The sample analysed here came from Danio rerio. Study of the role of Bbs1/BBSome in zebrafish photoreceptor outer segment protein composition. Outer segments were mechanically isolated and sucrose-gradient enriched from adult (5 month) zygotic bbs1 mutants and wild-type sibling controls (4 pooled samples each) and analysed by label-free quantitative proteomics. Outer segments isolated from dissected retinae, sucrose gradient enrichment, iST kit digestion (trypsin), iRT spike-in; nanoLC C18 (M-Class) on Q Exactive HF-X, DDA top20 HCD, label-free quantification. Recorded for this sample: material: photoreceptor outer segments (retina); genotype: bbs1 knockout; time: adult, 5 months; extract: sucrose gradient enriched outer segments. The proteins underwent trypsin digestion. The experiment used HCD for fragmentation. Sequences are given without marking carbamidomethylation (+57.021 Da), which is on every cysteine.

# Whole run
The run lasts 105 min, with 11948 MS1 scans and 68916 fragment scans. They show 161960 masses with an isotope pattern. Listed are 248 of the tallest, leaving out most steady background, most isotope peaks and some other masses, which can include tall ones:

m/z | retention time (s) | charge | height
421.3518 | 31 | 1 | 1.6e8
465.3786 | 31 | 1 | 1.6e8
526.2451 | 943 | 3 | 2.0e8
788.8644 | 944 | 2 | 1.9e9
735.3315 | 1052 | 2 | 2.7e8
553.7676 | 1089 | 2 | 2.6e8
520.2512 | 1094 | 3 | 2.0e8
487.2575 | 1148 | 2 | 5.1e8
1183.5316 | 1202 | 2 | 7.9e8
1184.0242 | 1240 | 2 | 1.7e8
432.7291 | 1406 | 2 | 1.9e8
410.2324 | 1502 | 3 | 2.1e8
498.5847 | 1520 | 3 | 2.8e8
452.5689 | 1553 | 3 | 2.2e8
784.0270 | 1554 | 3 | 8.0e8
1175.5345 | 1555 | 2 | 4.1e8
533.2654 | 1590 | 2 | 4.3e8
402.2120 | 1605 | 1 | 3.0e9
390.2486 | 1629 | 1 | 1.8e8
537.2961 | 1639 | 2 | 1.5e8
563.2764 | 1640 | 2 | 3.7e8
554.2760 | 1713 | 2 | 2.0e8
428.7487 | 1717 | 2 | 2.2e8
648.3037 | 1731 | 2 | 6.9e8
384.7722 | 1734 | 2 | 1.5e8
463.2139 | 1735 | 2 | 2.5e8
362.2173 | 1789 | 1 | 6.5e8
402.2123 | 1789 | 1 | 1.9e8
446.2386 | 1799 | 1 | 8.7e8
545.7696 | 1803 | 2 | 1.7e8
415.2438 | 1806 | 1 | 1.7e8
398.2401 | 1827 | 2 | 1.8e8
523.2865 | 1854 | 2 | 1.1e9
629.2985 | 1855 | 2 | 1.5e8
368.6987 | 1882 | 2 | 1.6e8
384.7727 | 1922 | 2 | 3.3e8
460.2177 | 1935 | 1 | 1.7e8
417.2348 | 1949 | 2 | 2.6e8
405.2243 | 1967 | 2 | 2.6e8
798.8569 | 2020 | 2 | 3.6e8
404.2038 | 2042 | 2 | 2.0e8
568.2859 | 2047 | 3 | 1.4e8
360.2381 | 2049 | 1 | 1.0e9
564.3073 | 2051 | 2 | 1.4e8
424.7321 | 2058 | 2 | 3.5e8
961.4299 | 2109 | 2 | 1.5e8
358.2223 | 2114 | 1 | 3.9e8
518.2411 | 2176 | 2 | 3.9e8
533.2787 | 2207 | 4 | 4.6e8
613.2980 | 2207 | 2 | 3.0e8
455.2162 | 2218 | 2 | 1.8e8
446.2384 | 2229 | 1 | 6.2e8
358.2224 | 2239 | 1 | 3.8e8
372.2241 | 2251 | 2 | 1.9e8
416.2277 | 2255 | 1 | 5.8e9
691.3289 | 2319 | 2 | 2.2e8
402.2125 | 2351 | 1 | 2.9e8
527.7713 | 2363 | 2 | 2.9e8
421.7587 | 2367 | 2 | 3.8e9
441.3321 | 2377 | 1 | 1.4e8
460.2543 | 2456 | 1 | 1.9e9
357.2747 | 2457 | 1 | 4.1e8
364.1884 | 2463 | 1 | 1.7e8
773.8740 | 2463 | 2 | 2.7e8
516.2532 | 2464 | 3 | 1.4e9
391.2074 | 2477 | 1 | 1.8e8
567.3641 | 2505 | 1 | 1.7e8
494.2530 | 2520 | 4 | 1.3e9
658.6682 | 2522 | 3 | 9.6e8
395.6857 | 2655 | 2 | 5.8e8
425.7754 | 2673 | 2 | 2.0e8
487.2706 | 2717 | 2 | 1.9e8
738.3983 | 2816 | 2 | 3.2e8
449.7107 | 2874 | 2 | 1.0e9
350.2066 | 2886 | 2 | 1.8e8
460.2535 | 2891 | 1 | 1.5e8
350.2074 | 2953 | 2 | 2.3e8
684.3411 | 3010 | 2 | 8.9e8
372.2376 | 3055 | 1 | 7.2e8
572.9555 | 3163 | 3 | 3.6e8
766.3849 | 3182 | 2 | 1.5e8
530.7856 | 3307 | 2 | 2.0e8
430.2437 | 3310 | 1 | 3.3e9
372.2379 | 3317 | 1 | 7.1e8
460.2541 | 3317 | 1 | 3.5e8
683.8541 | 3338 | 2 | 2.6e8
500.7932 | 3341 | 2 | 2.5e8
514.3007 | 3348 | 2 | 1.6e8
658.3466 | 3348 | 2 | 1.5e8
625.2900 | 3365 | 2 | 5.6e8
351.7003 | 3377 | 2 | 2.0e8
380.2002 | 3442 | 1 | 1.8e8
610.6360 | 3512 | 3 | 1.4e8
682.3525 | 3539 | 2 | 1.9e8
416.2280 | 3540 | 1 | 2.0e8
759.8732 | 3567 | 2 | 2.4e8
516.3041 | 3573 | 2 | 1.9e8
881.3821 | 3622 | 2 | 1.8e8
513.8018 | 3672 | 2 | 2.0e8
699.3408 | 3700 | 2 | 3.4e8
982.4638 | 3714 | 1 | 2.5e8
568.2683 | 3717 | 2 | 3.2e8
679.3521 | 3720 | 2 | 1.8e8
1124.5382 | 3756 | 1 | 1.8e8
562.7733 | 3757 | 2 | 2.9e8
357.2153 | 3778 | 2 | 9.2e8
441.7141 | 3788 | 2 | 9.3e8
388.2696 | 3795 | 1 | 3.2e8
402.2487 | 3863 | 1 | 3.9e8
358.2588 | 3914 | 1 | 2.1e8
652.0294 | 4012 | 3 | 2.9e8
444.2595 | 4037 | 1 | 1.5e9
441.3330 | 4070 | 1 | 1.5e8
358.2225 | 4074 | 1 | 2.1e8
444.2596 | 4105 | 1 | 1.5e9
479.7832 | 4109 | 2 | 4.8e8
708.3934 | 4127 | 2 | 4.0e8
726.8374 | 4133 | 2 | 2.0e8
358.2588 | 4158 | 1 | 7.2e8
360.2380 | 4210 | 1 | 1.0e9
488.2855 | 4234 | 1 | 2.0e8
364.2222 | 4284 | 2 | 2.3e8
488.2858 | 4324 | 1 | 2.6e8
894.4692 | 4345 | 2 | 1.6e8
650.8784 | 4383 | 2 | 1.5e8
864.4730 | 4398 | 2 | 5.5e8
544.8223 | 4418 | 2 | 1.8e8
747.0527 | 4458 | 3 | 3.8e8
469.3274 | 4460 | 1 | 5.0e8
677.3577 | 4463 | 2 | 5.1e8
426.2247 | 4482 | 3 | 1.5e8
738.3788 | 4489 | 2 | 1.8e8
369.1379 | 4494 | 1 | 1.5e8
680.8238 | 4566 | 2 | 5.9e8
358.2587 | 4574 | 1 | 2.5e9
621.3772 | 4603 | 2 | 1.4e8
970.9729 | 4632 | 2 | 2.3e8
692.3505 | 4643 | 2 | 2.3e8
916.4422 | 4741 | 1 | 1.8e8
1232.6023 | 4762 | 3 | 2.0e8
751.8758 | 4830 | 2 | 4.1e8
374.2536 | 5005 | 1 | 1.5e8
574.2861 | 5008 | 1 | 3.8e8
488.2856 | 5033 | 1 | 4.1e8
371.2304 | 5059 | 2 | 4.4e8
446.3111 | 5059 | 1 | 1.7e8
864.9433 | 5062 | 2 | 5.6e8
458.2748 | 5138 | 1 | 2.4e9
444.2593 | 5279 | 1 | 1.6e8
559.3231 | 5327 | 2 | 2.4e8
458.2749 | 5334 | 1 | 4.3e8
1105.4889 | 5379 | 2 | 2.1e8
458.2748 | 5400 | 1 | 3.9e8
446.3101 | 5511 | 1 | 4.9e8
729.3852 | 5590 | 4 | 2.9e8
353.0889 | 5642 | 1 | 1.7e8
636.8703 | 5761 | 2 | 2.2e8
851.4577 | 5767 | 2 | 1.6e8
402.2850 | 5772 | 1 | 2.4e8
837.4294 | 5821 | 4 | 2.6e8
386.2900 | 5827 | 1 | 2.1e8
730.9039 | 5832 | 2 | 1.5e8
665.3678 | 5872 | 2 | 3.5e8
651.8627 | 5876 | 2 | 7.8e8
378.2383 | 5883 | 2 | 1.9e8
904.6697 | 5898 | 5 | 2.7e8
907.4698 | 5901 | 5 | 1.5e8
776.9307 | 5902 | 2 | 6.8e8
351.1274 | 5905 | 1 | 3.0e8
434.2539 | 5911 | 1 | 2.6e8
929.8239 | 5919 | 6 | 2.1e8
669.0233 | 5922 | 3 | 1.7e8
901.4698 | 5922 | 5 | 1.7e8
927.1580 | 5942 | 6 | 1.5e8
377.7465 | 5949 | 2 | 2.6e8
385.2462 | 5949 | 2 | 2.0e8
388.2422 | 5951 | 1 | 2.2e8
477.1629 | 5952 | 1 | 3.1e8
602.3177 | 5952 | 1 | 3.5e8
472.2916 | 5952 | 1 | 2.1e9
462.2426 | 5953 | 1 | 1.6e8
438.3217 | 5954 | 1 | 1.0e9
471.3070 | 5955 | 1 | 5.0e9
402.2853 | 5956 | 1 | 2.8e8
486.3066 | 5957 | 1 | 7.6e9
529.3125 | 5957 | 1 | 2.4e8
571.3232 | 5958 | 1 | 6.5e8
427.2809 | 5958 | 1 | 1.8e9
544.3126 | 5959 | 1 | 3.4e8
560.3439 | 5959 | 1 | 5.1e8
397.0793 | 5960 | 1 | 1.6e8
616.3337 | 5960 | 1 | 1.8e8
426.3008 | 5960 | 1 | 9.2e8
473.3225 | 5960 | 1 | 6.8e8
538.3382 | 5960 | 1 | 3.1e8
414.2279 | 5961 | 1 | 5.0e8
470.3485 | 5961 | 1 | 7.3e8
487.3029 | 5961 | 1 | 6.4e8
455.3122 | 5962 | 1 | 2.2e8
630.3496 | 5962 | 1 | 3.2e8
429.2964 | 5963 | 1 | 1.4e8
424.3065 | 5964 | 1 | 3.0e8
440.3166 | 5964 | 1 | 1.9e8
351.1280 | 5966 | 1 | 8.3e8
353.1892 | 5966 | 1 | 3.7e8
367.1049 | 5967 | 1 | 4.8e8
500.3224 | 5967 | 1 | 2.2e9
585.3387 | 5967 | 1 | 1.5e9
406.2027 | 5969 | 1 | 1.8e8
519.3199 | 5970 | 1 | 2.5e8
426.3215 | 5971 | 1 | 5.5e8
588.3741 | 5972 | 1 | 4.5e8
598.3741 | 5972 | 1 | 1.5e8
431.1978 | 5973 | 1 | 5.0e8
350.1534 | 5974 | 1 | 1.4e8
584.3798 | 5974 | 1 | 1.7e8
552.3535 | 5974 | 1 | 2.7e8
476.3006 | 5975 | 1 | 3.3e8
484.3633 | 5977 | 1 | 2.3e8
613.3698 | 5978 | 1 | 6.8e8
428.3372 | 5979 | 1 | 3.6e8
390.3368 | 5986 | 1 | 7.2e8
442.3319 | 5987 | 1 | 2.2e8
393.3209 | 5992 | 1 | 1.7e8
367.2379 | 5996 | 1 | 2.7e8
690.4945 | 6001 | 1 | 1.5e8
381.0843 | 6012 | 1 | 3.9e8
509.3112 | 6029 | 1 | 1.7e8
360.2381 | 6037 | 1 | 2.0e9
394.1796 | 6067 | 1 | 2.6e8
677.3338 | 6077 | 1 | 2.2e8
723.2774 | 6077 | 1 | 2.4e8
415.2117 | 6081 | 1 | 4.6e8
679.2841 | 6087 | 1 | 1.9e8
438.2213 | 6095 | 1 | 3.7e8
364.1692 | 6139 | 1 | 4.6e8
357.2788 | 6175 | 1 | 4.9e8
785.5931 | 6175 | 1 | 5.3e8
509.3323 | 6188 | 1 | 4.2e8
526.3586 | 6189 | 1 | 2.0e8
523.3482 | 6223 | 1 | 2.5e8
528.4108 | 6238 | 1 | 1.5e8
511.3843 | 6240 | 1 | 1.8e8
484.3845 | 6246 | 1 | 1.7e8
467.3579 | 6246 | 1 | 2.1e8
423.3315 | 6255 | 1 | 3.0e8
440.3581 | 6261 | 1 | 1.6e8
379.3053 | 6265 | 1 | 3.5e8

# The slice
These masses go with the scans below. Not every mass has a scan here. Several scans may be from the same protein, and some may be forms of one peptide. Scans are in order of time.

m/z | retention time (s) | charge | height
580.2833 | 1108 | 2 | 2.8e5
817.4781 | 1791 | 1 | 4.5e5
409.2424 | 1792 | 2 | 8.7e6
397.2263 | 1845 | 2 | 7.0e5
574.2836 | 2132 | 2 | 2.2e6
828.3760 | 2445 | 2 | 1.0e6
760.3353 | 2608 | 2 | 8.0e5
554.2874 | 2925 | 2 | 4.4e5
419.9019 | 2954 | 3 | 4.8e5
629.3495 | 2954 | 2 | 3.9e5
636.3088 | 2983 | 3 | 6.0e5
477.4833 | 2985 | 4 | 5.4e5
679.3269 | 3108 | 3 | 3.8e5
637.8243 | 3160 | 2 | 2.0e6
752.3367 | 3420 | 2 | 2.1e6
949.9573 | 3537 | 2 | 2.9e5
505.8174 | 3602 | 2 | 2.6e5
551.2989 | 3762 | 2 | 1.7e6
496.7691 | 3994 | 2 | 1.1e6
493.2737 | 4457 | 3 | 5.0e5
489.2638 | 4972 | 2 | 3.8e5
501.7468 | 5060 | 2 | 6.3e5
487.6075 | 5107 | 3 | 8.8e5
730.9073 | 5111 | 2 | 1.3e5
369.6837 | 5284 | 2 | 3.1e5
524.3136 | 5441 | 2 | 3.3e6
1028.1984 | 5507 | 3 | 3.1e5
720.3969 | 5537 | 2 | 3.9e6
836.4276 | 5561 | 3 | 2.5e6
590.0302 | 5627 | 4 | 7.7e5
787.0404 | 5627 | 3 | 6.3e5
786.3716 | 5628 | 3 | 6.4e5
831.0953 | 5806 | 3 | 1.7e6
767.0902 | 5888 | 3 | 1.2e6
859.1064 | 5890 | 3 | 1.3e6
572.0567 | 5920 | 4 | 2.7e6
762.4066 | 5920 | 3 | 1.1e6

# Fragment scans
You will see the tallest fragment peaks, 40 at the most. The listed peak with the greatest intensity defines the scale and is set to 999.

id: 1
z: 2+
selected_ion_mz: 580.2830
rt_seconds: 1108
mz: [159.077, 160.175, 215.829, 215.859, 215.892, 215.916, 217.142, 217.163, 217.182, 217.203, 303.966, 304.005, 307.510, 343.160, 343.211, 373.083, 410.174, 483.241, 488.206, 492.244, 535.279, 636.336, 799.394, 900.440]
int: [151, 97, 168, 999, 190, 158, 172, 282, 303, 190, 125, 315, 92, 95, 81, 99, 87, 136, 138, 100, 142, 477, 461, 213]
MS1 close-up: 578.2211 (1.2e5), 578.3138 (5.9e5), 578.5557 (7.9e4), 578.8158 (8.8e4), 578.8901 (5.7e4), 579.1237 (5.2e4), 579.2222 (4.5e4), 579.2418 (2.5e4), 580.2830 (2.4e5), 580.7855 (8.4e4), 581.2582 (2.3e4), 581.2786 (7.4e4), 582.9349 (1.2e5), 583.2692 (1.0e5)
Putative peptide: TGTTYTSTTAR
Certainty: very strong
Ion assignments: b2 at 159.077; b4-H2O at 343.160; y9-H2O 2+ at 492.244; y5 at 535.279; y6 at 636.336; y7 at 799.394; y8 at 900.440

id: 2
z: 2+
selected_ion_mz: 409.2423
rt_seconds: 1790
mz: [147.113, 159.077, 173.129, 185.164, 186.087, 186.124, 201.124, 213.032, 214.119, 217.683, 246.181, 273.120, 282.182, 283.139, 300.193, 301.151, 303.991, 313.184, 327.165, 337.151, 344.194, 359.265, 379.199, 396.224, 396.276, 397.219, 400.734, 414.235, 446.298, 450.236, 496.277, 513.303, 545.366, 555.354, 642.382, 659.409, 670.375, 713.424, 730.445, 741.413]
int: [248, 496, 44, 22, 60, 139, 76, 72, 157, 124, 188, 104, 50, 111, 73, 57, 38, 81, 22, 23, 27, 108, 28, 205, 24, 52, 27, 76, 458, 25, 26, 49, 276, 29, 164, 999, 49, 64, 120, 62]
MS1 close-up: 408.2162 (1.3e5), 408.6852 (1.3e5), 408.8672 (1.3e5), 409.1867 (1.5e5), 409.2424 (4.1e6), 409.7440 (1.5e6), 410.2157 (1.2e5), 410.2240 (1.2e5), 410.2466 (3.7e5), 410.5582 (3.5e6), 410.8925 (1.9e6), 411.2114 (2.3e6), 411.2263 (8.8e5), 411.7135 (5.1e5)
Putative peptide: SANVSLVK
Certainty: very strong
Ion assignments: y1 at 147.113; b2 at 159.077; int. SL-CO at 173.129; int. AN at 186.087; int. NV-CO at 186.124; int. SL at 201.124; int. NV at 214.119; y2 at 246.181; b3 at 273.120; int. VSL-H2O at 282.182; int. NVS-H2O at 283.139; int. VSL at 300.193; int. NVS at 301.151; y3 at 359.265; precursor-NH3 2+ at 400.734; int. NVSL at 414.235; y4 at 446.298; y5 at 545.366; y6-NH3 at 642.382; y6 at 659.409; y7-NH3 at 713.424; y7 at 730.445

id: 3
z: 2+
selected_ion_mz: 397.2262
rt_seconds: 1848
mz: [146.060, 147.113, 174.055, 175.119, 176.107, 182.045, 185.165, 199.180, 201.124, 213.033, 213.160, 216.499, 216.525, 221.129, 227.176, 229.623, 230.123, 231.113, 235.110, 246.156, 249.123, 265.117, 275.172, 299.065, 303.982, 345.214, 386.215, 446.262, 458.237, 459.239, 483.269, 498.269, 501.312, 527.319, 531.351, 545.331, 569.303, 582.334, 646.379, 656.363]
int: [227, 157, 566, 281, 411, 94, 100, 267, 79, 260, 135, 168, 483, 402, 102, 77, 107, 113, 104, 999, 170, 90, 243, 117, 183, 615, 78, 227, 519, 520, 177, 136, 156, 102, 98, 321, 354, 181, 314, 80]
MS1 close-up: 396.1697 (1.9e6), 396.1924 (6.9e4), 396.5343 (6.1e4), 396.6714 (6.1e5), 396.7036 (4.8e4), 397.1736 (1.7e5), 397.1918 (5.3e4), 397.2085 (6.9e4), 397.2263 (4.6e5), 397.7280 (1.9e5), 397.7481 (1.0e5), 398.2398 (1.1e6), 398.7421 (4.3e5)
Putative peptide: FTVTPTK
Certainty: very strong
Ion assignments: y1 at 147.113; a2 at 221.129; b2-H2O at 231.113; b2 at 249.123; y3 at 345.214; y4 at 446.262; y5-H2O at 527.319; y5 at 545.331; y6 at 646.379

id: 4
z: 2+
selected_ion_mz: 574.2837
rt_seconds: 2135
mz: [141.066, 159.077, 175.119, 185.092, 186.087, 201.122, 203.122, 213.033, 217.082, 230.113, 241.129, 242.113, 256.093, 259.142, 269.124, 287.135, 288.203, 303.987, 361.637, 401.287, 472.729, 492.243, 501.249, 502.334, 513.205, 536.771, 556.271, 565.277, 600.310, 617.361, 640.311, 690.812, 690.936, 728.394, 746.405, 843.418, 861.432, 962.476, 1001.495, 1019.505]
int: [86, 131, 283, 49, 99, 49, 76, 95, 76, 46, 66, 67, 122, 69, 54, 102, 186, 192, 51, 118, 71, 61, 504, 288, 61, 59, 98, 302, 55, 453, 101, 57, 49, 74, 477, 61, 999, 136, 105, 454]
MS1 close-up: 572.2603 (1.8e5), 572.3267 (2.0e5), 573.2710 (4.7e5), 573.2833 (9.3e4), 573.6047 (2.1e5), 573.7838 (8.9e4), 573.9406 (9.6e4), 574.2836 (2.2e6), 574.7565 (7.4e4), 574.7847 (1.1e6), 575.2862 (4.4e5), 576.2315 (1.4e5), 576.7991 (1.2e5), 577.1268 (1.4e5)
Putative peptide: GAGTDEDTLIR
Certainty: very strong
Ion assignments: int. GT-H2O at 141.066; int. GT at 159.077; y1 at 175.119; b3 at 186.087; int. TD at 217.082; int. AGT at 230.113; a4 at 259.142; b4-H2O at 269.124; b4 at 287.135; y2 at 288.203; y3 at 401.287; y9-H2O 2+ at 501.249; y4 at 502.334; y10-H2O 2+ at 536.771; precursor-H2O 2+ at 565.277; y5 at 617.361; y6-H2O at 728.394; y6 at 746.405; y7-H2O at 843.418; y7 at 861.432; y8 at 962.476; y9-H2O at 1001.495; y9 at 1019.505

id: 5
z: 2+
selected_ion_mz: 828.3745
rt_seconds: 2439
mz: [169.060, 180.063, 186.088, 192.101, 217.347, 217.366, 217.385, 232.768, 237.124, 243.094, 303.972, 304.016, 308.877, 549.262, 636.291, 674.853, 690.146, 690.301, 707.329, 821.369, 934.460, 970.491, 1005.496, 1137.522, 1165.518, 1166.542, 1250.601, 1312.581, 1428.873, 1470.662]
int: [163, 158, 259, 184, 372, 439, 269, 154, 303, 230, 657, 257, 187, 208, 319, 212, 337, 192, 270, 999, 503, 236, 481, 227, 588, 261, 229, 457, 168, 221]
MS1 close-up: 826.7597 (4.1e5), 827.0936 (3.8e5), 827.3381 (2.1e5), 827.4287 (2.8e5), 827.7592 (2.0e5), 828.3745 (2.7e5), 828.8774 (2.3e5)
Putative peptide: GQGTFCAINASSDATR
Certainty: very strong
Ion assignments: b2-NH3 at 169.060; b2 at 186.088; y5 at 549.262; y6 at 636.291; y7-NH3 at 690.301; y7 at 707.329; y8 at 821.369; y9 at 934.460; y10 at 1005.496; y11 at 1165.518; y12 at 1312.581; y14 at 1470.662

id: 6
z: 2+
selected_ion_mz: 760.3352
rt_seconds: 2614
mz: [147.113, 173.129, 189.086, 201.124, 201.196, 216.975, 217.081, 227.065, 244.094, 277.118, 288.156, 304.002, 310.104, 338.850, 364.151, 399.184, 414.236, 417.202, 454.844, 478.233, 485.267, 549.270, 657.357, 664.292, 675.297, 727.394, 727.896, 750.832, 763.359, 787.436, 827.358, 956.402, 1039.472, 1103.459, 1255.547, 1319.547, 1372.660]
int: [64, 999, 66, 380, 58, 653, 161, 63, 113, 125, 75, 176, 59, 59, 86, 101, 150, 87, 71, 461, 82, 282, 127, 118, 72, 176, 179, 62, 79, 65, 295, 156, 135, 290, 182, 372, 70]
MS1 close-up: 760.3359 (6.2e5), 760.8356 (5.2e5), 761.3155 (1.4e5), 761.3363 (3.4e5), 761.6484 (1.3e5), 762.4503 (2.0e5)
Putative peptide: TVSEFEYDAPSM(+15.99)K
Certainty: very strong
Ion assignments: y1 at 147.113; a2 at 173.129; int. SE-CO at 189.086; b2 at 201.124; int. SE at 217.081; y2-NH3 at 277.118; b3 at 288.156; y3-NH3 at 364.151; b4-H2O at 399.184; y4-CH4SO at 414.236; b4 at 417.202; y4 at 478.233; y5 at 549.270; y6 at 664.292; b6-H2O at 675.297; y7-CH4SO at 763.359; y7 at 827.358; y8 at 956.402; y9-CH4SO at 1039.472; y11-CH4SO at 1255.547; y11 at 1319.547

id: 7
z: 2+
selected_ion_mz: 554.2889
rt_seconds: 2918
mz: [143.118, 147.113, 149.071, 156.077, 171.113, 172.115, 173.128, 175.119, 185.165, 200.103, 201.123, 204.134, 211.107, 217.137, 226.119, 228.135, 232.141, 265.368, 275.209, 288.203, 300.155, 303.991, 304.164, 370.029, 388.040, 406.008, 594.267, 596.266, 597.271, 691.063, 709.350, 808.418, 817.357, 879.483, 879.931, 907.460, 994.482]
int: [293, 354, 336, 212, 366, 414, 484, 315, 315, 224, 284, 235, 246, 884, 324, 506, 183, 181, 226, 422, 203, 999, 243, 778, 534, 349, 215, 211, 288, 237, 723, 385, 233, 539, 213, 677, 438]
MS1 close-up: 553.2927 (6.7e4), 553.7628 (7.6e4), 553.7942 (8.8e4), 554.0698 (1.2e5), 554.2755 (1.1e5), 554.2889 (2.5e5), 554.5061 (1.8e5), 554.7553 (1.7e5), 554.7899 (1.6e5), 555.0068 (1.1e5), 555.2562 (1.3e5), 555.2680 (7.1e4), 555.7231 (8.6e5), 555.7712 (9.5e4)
Putative peptide: LGEVLYEER
Certainty: very strong
Ion assignments: a2 at 143.118; b2 at 171.113; y1 at 175.119; b3 at 300.155; y2 at 304.164; y4 at 596.266; y5 at 709.350; y6 at 808.418; y8 at 994.482

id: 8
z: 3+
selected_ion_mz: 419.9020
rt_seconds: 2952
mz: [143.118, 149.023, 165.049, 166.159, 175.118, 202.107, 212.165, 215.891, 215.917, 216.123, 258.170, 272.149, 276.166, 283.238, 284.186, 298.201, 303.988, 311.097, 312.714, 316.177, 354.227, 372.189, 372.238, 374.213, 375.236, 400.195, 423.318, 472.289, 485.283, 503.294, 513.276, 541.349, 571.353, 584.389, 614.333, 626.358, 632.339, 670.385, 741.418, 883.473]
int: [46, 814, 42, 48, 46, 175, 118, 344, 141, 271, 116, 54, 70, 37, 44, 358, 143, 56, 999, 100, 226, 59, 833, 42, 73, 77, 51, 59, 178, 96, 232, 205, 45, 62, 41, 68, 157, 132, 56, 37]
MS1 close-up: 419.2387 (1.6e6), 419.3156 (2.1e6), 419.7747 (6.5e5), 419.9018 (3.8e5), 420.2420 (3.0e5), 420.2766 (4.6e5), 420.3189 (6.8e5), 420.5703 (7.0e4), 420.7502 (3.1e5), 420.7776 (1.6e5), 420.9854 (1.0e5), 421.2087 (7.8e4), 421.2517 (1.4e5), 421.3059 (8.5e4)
Putative peptide: RENLLEQVTR
Certainty: very strong
Ion assignments: y1 at 175.118; y2 at 276.166; y3 at 375.236; b3 at 400.195; y4-H2O at 485.283; y4 at 503.294; b4 at 513.276; y5-H2O at 614.333; b5 at 626.358; y5 at 632.339; b7 at 883.473

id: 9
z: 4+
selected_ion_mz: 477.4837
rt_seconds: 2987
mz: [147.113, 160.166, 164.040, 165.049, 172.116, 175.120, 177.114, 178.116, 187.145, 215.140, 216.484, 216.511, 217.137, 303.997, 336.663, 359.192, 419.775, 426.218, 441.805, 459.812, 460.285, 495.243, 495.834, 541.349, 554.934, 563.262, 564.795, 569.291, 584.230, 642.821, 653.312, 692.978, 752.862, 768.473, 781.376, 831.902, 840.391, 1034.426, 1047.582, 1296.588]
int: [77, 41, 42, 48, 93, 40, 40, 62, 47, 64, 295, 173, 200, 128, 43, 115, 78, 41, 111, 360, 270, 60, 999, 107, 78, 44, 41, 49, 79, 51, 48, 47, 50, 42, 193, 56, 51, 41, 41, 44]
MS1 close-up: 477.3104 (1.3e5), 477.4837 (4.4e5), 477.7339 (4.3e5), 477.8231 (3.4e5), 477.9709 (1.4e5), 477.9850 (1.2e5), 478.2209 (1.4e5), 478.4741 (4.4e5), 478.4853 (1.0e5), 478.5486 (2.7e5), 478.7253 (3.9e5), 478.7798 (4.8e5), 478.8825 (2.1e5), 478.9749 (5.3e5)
Putative peptide: MLTGGYFHRDELQPDK
Certainty: strong
Ion assignments: y1 at 147.113; a2 at 217.137; y3 at 359.192; y14 3+ at 554.934; y9 2+ at 569.291; y10 2+ at 642.821; y12 2+ at 752.862; y13 2+ at 781.376; y14 2+ at 831.902

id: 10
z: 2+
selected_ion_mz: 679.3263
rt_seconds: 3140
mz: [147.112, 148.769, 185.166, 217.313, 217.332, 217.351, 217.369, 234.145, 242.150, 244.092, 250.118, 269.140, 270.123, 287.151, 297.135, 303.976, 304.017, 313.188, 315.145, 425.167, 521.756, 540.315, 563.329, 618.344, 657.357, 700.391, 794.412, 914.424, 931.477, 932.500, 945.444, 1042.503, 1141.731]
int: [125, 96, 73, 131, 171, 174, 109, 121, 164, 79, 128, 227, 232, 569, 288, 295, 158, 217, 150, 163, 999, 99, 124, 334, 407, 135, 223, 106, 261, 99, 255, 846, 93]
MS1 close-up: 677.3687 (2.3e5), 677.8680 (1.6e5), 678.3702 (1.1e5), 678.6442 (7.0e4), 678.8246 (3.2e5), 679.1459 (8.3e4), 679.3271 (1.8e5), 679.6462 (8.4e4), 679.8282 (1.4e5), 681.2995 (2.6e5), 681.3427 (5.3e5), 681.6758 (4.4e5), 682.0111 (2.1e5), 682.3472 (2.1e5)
Putative peptide: QWPPDDPSSLSK via the M+1 peak
Certainty: strong
Ion assignments: y1 at 147.112; y2 at 234.145; a2 at 287.151; b2-H2O at 297.135; b2 at 315.145; int. PPDD at 425.167; y10 2+ at 521.756; y6 at 618.344; y9 at 945.444; y10 at 1042.503

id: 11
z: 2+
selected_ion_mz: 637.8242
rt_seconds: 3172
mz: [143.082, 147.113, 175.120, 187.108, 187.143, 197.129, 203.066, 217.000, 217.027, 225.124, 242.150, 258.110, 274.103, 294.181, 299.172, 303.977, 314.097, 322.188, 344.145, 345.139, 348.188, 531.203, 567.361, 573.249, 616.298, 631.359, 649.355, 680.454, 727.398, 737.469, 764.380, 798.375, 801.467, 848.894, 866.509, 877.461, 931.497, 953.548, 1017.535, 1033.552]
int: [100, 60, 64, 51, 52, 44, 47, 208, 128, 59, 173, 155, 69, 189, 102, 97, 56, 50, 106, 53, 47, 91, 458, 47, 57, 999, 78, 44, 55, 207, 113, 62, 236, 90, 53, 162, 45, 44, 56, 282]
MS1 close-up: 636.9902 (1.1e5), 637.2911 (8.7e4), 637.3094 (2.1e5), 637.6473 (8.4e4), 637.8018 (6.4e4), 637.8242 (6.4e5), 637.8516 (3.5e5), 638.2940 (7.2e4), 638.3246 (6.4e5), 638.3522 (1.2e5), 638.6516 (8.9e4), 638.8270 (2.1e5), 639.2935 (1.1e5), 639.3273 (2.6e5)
Putative peptide: AADSEGIPLVM(+15.99)R
Certainty: very strong
Ion assignments: b2 at 143.082; y1 at 175.120; b3 at 258.110; int. ADS at 274.103; b4 at 345.139; b6 at 531.203; y5-CH4SO at 567.361; y5 at 631.359; y7-CH4SO at 737.469; y7 at 801.467; y8-CH4SO at 866.509; y9-CH4SO at 953.548; y9 at 1017.535

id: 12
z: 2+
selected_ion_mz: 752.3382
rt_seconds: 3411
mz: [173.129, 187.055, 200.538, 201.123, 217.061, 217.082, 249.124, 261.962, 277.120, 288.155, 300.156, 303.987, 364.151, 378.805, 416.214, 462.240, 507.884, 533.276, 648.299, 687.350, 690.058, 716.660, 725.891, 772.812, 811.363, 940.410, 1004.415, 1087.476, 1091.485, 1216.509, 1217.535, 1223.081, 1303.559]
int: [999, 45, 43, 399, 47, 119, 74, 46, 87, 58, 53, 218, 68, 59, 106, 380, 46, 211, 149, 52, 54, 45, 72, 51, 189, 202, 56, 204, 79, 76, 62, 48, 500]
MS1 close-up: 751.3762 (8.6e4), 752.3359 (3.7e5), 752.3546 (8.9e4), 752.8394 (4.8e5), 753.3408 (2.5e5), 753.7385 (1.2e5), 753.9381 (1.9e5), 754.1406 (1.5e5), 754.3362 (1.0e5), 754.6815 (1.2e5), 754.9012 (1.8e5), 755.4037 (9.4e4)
Relative to scan 6, this peptide measures about 15.99 Da lighter. Recurring here: that scan's b2 and b3. Moved by the same mass: that scan's y4 to 462.240, y5 to 533.276, y6 to 648.299, y7 to 811.363, y8 to 940.410.
Putative peptide: TVSEFEYDAPSMK
Certainty: very strong
Ion assignments: a2 at 173.129; b2 at 201.123; int. SE at 217.082; int. EF-CO at 249.124; int. EF at 277.120; b3 at 288.155; int. SEF at 364.151; y4 at 462.240; y5 at 533.276; y6 at 648.299; y7 at 811.363; y8 at 940.410; y9 at 1087.476; y10 at 1216.509; y11 at 1303.559

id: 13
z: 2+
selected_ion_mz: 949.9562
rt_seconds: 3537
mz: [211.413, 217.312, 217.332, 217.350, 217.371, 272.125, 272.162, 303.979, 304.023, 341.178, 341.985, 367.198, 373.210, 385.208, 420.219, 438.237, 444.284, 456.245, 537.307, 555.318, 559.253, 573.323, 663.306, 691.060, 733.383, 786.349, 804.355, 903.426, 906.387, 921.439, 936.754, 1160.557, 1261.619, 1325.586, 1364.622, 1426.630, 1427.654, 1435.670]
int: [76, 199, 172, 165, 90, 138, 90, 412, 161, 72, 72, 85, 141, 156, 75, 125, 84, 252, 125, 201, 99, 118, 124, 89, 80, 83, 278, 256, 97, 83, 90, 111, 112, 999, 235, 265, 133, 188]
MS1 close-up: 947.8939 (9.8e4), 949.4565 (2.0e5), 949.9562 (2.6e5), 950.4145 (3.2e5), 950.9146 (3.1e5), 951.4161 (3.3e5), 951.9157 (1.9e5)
Putative peptide: not identified

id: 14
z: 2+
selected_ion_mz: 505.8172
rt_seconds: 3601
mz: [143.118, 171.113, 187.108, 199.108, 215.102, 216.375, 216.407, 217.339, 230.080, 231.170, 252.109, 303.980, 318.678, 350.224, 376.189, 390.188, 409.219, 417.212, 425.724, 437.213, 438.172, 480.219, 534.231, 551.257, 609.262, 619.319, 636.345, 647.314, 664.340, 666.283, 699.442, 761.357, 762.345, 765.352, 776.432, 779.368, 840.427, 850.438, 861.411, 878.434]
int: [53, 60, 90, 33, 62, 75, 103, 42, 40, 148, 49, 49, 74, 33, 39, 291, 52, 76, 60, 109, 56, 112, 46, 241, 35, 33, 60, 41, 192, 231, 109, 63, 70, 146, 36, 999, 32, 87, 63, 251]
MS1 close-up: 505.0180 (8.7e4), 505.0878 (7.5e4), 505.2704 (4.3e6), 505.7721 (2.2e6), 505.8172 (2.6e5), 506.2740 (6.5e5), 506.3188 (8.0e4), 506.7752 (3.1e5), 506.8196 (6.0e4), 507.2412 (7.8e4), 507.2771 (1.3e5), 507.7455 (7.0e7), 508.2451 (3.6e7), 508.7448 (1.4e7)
Putative peptide: TPLPAGTILK
Certainty: weak
Ion assignments: a2 at 171.113; b2 at 199.108; y7 2+ at 350.224; y7 at 699.442

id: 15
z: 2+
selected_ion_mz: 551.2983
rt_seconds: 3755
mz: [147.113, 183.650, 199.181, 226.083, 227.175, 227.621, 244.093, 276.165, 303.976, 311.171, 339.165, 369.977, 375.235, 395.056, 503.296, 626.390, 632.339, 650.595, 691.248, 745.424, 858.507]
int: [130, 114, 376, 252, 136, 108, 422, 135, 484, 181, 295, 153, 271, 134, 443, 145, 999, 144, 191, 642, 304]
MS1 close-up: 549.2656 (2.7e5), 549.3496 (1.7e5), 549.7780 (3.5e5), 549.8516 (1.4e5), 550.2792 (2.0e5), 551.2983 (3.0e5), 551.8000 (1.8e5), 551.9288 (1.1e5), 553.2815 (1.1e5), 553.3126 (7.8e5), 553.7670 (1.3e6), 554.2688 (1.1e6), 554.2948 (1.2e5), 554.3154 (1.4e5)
Relative to scan 8, the neutral mass is about 156.10 Da lighter. Shared peaks include that scan's y2, y3, y4 and y5. Shifted by that mass: scan 8's b3 to 244.093 (b2 here).
Putative peptide: ENLLEQVTR
Certainty: very strong
Ion assignments: int. LL-CO at 199.181; b2-H2O at 226.083; int. LL at 227.175; b2 at 244.093; y2 at 276.165; b3-H2O at 339.165; y3 at 375.235; y4 at 503.296; y5 at 632.339; y6 at 745.424; y7 at 858.507

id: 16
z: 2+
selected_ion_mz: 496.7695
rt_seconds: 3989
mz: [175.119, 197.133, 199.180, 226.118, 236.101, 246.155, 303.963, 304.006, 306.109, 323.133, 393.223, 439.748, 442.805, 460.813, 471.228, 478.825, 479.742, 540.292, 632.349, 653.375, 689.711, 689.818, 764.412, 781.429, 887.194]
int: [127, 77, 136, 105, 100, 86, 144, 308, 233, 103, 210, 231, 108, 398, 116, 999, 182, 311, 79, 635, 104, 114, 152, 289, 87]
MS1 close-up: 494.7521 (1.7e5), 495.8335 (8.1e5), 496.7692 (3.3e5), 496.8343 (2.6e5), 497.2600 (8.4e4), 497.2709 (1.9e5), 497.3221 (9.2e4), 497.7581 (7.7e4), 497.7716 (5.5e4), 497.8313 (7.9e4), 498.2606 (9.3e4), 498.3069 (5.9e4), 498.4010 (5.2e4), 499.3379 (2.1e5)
Putative peptide: NPQLFFAR
Certainty: very strong
Ion assignments: y1 at 175.119; y2 at 246.155; b3-NH3 at 323.133; y3 at 393.223; y7 2+ at 439.748; y4 at 540.292; y5 at 653.375; y6-NH3 at 764.412; y6 at 781.429

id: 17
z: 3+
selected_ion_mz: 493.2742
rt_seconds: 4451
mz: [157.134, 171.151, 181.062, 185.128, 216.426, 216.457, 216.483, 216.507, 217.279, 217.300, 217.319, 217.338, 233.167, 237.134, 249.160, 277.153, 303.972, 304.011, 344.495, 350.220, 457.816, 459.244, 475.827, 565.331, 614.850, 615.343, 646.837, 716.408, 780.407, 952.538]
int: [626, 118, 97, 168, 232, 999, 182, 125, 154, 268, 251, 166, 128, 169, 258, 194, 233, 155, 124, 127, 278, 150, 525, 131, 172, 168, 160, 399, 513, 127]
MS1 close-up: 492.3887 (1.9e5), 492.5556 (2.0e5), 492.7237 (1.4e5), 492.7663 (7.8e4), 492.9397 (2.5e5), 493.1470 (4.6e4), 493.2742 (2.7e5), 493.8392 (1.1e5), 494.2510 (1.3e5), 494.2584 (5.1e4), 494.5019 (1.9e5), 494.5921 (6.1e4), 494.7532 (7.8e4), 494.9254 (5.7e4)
Putative peptide: ALYIVHPTM(+15.99)FIR via the M+1 peak
Certainty: weak
Ion assignments: a2 at 157.134; b2 at 185.128; int. IVH at 350.220; y7 2+ at 459.244; y10-CH4SO 2+ at 614.850; y10 2+ at 646.837; y6-CH4SO at 716.408; y6 at 780.407; y8-CH4SO at 952.538

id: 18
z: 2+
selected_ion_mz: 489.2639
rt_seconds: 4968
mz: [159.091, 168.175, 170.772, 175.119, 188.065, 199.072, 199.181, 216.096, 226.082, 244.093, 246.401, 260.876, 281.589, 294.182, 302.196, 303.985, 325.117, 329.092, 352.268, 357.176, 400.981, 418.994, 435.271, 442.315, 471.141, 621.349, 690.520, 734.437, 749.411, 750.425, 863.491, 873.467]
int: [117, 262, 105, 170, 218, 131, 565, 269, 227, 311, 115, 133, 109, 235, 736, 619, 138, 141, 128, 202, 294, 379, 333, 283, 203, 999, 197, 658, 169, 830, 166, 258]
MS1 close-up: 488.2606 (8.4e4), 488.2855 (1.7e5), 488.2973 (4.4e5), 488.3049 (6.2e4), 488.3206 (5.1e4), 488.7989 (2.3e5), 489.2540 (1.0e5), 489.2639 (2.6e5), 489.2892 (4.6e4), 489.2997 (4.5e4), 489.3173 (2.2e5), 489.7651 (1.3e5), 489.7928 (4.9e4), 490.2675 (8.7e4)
Putative peptide: NEIWFIR
Certainty: very strong
Ion assignments: W immonium at 159.091; y1 at 175.119; a2 at 216.096; b2-H2O at 226.082; b2 at 244.093; b3 at 357.176; y3 at 435.271; y4 at 621.349; y5 at 734.437

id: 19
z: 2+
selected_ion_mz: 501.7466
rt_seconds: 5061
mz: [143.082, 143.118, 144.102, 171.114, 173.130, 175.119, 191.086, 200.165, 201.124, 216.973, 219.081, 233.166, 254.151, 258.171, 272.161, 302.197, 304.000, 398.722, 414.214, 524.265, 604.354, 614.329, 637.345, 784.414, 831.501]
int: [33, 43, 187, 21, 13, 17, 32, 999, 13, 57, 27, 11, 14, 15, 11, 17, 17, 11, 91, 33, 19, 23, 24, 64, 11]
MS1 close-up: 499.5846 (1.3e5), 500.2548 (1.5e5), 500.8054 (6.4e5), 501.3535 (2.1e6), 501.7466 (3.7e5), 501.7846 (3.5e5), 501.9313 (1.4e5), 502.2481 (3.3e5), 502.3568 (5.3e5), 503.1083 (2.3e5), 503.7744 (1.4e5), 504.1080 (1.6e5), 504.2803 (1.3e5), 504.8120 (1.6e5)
Putative peptide: SMFIWYR
Certainty: strong
Ion assignments: y1 at 175.119; a2 at 191.086; b2 at 219.081; y3 at 524.265; y4 at 637.345; y5 at 784.414

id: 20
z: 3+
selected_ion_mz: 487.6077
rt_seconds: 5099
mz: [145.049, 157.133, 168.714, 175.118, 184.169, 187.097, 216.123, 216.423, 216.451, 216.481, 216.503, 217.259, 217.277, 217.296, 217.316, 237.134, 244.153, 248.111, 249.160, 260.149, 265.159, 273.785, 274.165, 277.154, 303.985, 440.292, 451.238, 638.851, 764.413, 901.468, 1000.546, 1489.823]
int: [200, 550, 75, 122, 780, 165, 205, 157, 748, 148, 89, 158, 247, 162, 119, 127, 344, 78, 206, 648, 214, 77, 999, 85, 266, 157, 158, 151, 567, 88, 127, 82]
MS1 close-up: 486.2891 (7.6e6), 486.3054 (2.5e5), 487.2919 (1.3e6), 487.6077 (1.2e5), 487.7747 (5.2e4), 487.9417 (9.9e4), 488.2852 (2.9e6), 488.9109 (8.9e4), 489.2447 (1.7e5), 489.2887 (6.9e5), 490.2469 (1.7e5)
Putative peptide: ALYIVHPTMFIR
Certainty: strong
Ion assignments: a2 at 157.133; y1 at 175.118; y7 2+ at 451.238; y10 2+ at 638.851; y6 at 764.413; y7 at 901.468; y8 at 1000.546

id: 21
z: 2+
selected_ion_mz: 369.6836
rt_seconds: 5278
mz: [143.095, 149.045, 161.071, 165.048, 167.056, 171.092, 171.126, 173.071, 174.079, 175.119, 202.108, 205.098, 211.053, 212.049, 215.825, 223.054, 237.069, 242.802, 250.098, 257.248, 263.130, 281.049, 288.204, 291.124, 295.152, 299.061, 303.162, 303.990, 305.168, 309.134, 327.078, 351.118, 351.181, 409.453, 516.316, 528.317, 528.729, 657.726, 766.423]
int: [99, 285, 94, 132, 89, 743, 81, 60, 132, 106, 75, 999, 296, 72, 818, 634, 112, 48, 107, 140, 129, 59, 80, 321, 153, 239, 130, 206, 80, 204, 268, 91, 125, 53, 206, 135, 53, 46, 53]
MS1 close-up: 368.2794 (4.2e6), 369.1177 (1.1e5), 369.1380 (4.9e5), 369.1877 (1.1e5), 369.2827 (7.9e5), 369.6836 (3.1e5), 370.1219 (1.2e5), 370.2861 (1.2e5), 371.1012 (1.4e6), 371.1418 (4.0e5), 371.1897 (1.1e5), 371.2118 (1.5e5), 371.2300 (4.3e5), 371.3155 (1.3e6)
Putative peptide: none found

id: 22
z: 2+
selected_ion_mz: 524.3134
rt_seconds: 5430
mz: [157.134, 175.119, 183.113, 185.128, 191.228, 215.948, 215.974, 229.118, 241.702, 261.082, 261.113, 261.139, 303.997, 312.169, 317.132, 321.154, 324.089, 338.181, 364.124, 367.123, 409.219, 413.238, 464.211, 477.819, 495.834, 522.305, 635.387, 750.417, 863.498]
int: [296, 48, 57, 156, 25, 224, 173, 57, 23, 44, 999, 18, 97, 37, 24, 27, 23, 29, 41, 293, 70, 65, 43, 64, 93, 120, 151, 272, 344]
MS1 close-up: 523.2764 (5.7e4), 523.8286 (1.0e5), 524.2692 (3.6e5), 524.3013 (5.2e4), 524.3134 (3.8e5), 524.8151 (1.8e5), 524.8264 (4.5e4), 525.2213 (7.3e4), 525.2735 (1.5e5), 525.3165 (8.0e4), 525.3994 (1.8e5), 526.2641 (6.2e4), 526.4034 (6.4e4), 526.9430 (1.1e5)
Putative peptide: AIIDILAYR
Certainty: very strong
Ion assignments: a2 at 157.134; y1 at 175.119; b2 at 185.128; int. ID at 229.118; y2-NH3 at 321.154; y2 at 338.181; y3 at 409.219; b4 at 413.238; y4 at 522.305; y5 at 635.387; y6 at 750.417; y7 at 863.498

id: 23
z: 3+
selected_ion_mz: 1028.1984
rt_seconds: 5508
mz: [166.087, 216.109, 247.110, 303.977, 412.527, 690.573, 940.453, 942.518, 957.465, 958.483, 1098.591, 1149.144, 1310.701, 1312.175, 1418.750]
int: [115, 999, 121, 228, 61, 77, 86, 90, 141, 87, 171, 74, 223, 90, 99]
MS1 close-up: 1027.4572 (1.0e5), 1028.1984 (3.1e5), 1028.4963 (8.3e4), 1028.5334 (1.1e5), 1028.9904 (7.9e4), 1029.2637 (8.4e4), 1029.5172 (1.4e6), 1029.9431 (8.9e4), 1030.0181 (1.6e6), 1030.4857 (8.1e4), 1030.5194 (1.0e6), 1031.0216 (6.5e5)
Putative peptide: VM(+15.99)TNPNNVSAFVNRPALGILPPENFPEK via the M+1 peak
Certainty: weak
Ion assignments: b2 at 247.110; y8-NH3 at 940.453; y8 at 957.465; y20 2+ at 1098.591; y24 2+ at 1310.701

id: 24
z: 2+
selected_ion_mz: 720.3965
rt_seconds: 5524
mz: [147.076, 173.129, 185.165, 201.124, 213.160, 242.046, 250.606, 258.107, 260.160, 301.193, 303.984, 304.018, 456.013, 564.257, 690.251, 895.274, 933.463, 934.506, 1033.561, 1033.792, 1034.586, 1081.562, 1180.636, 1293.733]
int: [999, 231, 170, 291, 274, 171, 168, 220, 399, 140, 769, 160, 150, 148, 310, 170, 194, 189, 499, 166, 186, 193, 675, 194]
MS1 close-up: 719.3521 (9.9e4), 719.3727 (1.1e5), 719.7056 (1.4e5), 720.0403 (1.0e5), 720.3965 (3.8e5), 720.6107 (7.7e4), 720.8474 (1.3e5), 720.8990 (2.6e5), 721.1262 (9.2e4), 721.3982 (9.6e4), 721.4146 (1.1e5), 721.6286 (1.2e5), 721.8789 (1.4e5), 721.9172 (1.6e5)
Putative peptide: VLLDLHQDVFIQ
Certainty: strong
Ion assignments: y1 at 147.076; a2 at 185.165; b2 at 213.160; y2 at 260.160; b8 at 934.506; b9 at 1033.561; b10 at 1180.636; b11 at 1293.733

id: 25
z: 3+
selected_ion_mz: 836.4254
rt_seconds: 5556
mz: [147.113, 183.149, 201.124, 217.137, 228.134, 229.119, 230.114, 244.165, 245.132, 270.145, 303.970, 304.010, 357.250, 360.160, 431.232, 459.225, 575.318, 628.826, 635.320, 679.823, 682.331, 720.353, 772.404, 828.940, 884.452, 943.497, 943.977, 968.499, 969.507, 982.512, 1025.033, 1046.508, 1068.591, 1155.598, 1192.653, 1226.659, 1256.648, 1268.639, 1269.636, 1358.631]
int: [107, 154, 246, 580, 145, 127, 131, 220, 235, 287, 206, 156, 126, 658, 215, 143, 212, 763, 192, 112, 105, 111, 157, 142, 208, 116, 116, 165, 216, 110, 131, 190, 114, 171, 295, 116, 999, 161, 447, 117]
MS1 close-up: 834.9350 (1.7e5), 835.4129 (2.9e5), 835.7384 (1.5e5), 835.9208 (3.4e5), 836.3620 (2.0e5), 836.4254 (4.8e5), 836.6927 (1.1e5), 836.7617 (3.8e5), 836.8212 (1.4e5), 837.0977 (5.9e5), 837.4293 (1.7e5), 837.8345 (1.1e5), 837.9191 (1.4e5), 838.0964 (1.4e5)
Putative peptide: MLDVYTQISSIPIGYNHPALM(+15.99)K
Certainty: strong
Ion assignments: y1 at 147.113; int. IS at 201.124; a2 at 217.137; int. LD at 229.119; int. TQ at 230.114; b2 at 245.132; b3 at 360.160; a4 at 431.232; b4 at 459.225; y5 at 575.318; y11 2+ at 628.826; int. PIGYNH at 682.331; y14 2+ at 772.404; y15 2+ at 828.940; y16-NH3 2+ at 884.452; y17 2+ at 943.497; y9-CH4SO at 982.512; y18 2+ at 1025.033; y9 at 1046.508; y11-CH4SO at 1192.653; y11 at 1256.648

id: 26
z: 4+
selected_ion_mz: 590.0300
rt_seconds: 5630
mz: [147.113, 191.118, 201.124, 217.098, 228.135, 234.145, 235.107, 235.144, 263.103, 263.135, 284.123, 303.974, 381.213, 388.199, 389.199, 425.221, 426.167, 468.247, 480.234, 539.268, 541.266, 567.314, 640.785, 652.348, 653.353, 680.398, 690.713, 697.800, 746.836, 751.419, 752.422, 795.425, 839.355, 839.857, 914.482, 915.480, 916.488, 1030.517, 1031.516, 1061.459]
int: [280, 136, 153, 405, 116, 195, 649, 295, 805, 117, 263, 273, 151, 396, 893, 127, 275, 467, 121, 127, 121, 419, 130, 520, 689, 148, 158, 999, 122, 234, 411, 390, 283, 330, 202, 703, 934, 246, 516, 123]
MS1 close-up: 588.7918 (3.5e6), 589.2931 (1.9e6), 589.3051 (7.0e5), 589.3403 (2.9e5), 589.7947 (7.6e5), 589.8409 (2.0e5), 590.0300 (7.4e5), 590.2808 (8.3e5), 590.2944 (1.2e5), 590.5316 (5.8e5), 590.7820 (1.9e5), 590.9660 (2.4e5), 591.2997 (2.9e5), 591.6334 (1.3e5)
Putative peptide: FWAHEHWGLDDPADLVSFSK
Certainty: strong
Ion assignments: y1 at 147.113; y2 at 234.145; int. DPA at 284.123; y3 at 381.213; y8-NH3 2+ at 425.221; y4 at 468.247; y5 at 567.314; y6 at 680.398; b11 2+ at 697.800; y7 at 795.425; b14 2+ at 839.355; b14 2+ isotope at 839.857
Further peaks fit a co-eluting peptide: FDYVLNFMK [z=2] - b2 at 263.103; b3 at 426.167; y4 at 539.268; y5 at 652.348; y6 at 751.419; y7 at 914.482

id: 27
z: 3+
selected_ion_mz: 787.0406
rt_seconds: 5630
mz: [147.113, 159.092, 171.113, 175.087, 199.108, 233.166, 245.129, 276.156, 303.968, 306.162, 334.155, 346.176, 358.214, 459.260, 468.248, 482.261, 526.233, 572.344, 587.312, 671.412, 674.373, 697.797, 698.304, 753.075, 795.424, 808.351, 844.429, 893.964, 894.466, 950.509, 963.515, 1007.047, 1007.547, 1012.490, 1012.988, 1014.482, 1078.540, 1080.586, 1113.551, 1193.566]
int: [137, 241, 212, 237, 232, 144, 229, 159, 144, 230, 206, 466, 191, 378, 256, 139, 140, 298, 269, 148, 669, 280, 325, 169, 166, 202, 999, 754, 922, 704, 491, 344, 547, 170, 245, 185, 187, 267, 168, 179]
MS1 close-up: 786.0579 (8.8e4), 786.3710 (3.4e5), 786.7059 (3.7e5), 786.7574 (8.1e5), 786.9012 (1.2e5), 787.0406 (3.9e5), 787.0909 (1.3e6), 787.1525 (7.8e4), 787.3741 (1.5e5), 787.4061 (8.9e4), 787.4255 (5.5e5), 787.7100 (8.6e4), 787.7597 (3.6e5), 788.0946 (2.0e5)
Putative peptide: FWAHEHWGLDDPADLVSFSK via the M+2 peak
Certainty: strong
Ion assignments: y1 at 147.113; W immonium at 159.092; a2 at 306.162; b2 at 334.155; y4 at 468.248; y9 2+ at 482.261; b8 2+ at 526.233; b11 2+ at 697.797; b11 2+ isotope at 698.304; y7 at 795.424; b6 at 808.351; y9 at 963.515; y18 2+ at 1012.490; y18 2+ isotope at 1012.988; y10 at 1078.540; y11 at 1193.566

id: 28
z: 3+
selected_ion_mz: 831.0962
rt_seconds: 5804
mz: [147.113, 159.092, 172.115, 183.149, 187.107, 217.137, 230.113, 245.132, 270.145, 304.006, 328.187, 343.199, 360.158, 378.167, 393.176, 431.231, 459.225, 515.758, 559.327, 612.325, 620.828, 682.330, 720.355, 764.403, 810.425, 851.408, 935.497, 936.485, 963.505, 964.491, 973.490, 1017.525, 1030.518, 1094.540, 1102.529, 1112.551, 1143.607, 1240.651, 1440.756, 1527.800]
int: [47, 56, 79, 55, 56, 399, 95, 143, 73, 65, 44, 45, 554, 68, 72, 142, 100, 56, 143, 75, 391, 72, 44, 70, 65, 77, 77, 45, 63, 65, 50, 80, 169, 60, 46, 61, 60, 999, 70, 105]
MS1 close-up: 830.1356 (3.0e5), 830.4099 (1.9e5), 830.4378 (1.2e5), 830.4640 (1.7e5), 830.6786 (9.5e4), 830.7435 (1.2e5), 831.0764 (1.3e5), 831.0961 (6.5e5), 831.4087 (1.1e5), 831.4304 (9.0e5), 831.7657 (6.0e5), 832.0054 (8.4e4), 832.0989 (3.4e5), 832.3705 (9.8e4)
Compared with scan 25, this peptide measures about 15.99 Da lighter. Recurring here: that scan's b2, b3, b4 and y1. Shifted by that mass, divided by the ion's charge: scan 25's y5 to 559.327, y9 to 1030.518, y11 to 1240.651, y11 2+ to 620.828, y14 2+ to 764.403.
Putative peptide: MLDVYTQISSIPIGYNHPALMK
Certainty: very strong
Ion assignments: y1 at 147.113; a2 at 217.137; int. TQ at 230.113; b2 at 245.132; int. LDV at 328.187; int. TQI at 343.199; b3 at 360.158; int. DVY at 378.167; int. YTQ at 393.176; a4 at 431.231; b4 at 459.225; y9 2+ at 515.758; y5 at 559.327; y11 2+ at 620.828; int. PIGYNH at 682.330; y14 2+ at 764.403; y7 at 810.425; y17 2+ at 935.497; a8 at 936.485; b8 at 964.491; y8 at 973.490; y9 at 1030.518; y10 at 1143.607; y11 at 1240.651; y13 at 1440.756; y14 at 1527.800

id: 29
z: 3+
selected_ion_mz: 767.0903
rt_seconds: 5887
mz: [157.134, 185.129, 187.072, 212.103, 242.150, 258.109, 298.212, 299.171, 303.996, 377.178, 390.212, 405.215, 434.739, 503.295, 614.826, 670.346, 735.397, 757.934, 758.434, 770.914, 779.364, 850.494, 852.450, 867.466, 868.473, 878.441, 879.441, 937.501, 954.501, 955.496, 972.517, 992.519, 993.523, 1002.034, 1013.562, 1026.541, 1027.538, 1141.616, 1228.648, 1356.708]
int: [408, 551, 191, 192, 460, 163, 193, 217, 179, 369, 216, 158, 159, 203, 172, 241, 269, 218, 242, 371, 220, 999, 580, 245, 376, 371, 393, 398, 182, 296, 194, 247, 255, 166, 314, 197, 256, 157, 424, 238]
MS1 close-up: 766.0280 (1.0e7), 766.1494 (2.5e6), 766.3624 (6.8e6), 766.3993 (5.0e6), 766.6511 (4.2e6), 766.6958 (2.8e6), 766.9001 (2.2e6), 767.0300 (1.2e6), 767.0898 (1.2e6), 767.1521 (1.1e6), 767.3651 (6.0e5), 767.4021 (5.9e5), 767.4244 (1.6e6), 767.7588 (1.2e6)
Putative peptide: ALLQGLYALQSQYPHLLSGAR
Certainty: very strong
Ion assignments: a2 at 157.134; b2 at 185.129; int. LQ at 242.150; b3 at 298.212; int. LQG at 299.171; y4 at 390.212; int. GLYA at 405.215; y5 at 503.295; y11 2+ at 614.826; y12-NH3 2+ at 670.346; y13 2+ at 735.397; y14 2+ at 770.914; y8 at 850.494; y15 2+ at 852.450; y17 2+ at 937.501; y18-H2O 2+ at 992.519; y9 at 1013.562; y10 at 1141.616; y11 at 1228.648; y12 at 1356.708

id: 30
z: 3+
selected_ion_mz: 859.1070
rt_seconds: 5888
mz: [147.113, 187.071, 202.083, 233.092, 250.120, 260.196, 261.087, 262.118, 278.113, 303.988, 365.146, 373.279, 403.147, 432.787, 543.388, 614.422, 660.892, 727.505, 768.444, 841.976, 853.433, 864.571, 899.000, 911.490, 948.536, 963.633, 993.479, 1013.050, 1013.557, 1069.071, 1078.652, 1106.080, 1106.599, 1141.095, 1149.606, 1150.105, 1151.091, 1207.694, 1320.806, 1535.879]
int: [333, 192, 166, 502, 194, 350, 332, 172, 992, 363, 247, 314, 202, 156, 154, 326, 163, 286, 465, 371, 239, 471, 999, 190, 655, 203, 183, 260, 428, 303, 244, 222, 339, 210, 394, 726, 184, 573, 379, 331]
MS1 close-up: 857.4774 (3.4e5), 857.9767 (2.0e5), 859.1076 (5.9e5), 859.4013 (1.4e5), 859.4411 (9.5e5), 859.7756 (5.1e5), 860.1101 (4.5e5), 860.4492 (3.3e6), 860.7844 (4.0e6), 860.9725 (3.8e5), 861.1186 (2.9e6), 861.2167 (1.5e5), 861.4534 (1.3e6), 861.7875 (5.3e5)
Putative peptide: YNSGEEVNFSQLEDVHLAAVILK
Certainty: very strong
Ion assignments: y1 at 147.113; int. GE at 187.071; int. NS at 202.083; a2 at 250.120; y2 at 260.196; b2-NH3 at 261.087; int. NF at 262.118; b2 at 278.113; b3 at 365.146; y3 at 373.279; int. SGEE at 403.147; y8 2+ at 432.787; y5 at 543.388; y6 at 614.422; y12 2+ at 660.892; y7 at 727.505; y14 2+ at 768.444; y15 2+ at 841.976; precursor-NH3 3+ at 853.433; y8 at 864.571; y16 2+ at 899.000; y17 2+ at 948.536; y9 at 963.633; y18 2+ at 1013.050; y18 2+ isotope at 1013.557; y19-NH3 2+ at 1069.071; y10 at 1078.652; y20 2+ at 1106.080; y21-NH3 2+ at 1141.095; y21 2+ at 1149.606; y21 2+ isotope at 1150.105; y11 at 1207.694; y12 at 1320.806; y14 at 1535.879

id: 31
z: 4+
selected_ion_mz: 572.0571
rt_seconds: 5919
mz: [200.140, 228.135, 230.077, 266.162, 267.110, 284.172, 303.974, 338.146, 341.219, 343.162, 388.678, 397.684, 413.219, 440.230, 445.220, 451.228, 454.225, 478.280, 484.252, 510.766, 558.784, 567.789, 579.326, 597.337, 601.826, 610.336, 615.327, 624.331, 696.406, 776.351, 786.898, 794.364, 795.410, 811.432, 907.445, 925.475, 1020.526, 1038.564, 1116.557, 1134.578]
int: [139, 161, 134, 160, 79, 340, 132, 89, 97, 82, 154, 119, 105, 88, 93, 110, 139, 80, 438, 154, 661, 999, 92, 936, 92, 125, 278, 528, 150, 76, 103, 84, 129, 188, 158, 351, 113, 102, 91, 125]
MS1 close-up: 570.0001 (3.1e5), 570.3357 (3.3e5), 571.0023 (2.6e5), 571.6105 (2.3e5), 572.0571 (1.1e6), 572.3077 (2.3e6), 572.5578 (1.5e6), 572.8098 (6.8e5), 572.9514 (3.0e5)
Putative peptide: EYHVHQLLNILNDVLAEHK
Certainty: very strong
Ion assignments: int. LN-CO at 200.140; int. LN at 228.135; int. ND at 230.077; y2-H2O at 266.162; int. EH at 267.110; y2 at 284.172; int. AEH at 338.146; int. LLN at 341.219; int. LND at 343.162; b6-H2O 2+ at 388.678; b6 2+ at 397.684; y3 at 413.219; b7-H2O 2+ at 445.220; int. LAEH at 451.228; b7 2+ at 454.225; int. VHQL at 478.280; y4 at 484.252; b8 2+ at 510.766; b9-H2O 2+ at 558.784; b9 2+ at 567.789; y5-H2O at 579.326; y5 at 597.337; b10-H2O 2+ at 615.327; b10 2+ at 624.331; y6 at 696.406; b6-H2O at 776.351; b13-NH3 2+ at 786.898; b6 at 794.364; b13 2+ at 795.410; y7 at 811.432; b7 at 907.445; y8 at 925.475; b8 at 1020.526; y9 at 1038.564; b9-H2O at 1116.557; b9 at 1134.578

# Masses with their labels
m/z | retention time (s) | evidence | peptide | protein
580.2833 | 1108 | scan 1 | TGTTYTSTTAR | hcfc1b
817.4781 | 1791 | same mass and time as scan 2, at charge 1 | SANVSLVK | arhgap1
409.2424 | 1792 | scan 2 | SANVSLVK | arhgap1
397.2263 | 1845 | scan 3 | FTVTPTK | slc12a6
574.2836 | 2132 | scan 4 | GAGTDEDTLIR | anxa13
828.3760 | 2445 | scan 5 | GQGTFCAINASSDATR | abat
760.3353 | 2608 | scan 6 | TVSEFEYDAPSM(+15.99)K | abat
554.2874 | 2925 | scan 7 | LGEVLYEER | soul4
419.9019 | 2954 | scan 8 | RENLLEQVTR | abat
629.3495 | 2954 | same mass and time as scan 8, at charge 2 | RENLLEQVTR | abat
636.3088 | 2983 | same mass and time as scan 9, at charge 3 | MLTGGYFHRDELQPDK | abat
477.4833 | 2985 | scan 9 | MLTGGYFHRDELQPDK | abat
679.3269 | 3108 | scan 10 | QWPPDDPSSLSK via the M+1 peak | arhgap1
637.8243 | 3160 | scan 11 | AADSEGIPLVM(+15.99)R | arhgap1
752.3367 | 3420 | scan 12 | TVSEFEYDAPSMK | abat
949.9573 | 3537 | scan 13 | not assigned | -
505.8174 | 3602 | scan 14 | TPLPAGTILK (uncertain) | hcfc1b, if the peptide is right
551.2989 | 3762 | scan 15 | ENLLEQVTR | abat
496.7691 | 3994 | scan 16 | NPQLFFAR | anxa13
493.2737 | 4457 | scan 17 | ALYIVHPTM(+15.99)FIR via the M+1 peak (uncertain) | arhgap1, if the peptide is right
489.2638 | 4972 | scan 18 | NEIWFIR | soul4
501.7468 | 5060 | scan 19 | SMFIWYR | abat
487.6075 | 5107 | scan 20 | ALYIVHPTMFIR | arhgap1
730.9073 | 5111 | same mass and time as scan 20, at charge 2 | ALYIVHPTMFIR | arhgap1
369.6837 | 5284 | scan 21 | not assigned | -
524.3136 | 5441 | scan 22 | AIIDILAYR | anxa13
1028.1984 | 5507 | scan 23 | VM(+15.99)TNPNNVSAFVNRPALGILPPENFPEK via the M+1 peak (uncertain) | abat, if the peptide is right
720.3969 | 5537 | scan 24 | VLLDLHQDVFIQ | arhgap1
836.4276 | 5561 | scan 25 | MLDVYTQISSIPIGYNHPALM(+15.99)K | abat
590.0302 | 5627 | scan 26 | FWAHEHWGLDDPADLVSFSK | abat
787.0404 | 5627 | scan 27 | FWAHEHWGLDDPADLVSFSK via the M+2 peak | abat
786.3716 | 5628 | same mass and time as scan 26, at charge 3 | FWAHEHWGLDDPADLVSFSK | abat
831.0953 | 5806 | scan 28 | MLDVYTQISSIPIGYNHPALMK | abat
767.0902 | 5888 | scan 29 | ALLQGLYALQSQYPHLLSGAR | abat
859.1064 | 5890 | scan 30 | YNSGEEVNFSQLEDVHLAAVILK | arhgap1
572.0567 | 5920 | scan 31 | EYHVHQLLNILNDVLAEHK | abat
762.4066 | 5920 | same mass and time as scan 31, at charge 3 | EYHVHQLLNILNDVLAEHK | abat

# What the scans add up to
- Scans 2, 10, 11, 20, 24 and 30: 6 peptides of Arhgap1 protein (arhgap1, Q568D8). These scans cover residues 33-44, 157-168, 254-265, 285-292, 298-320 and 423-434 of its 434 residues. Scan 17 may belong here too.
- Scans 4, 16 and 22: 3 peptides of Annexin (anxa13, Q6PHG3). These scans cover residues 36-44, 245-252 and 260-270 of its 316 residues.
- Scans 5, 6, 8, 9, 12, 15, 19, 25, 26, 27, 28, 29 and 31: 10 peptides of 4-aminobutyrate aminotransferase, mitochondrial isoform X1 (abat, A0AC58IH31). These scans cover residues 35-47, 93-114, 174-180, 338-357, 359-374, 401-410, 414-450 and 482-500 of its 500 residues. Scan 23 may belong here too.
- Scans 7 and 18: 2 peptides of SOUL4 (soul4, F2XG13). These scans cover residues 85-93 and 241-247 of its 250 residues.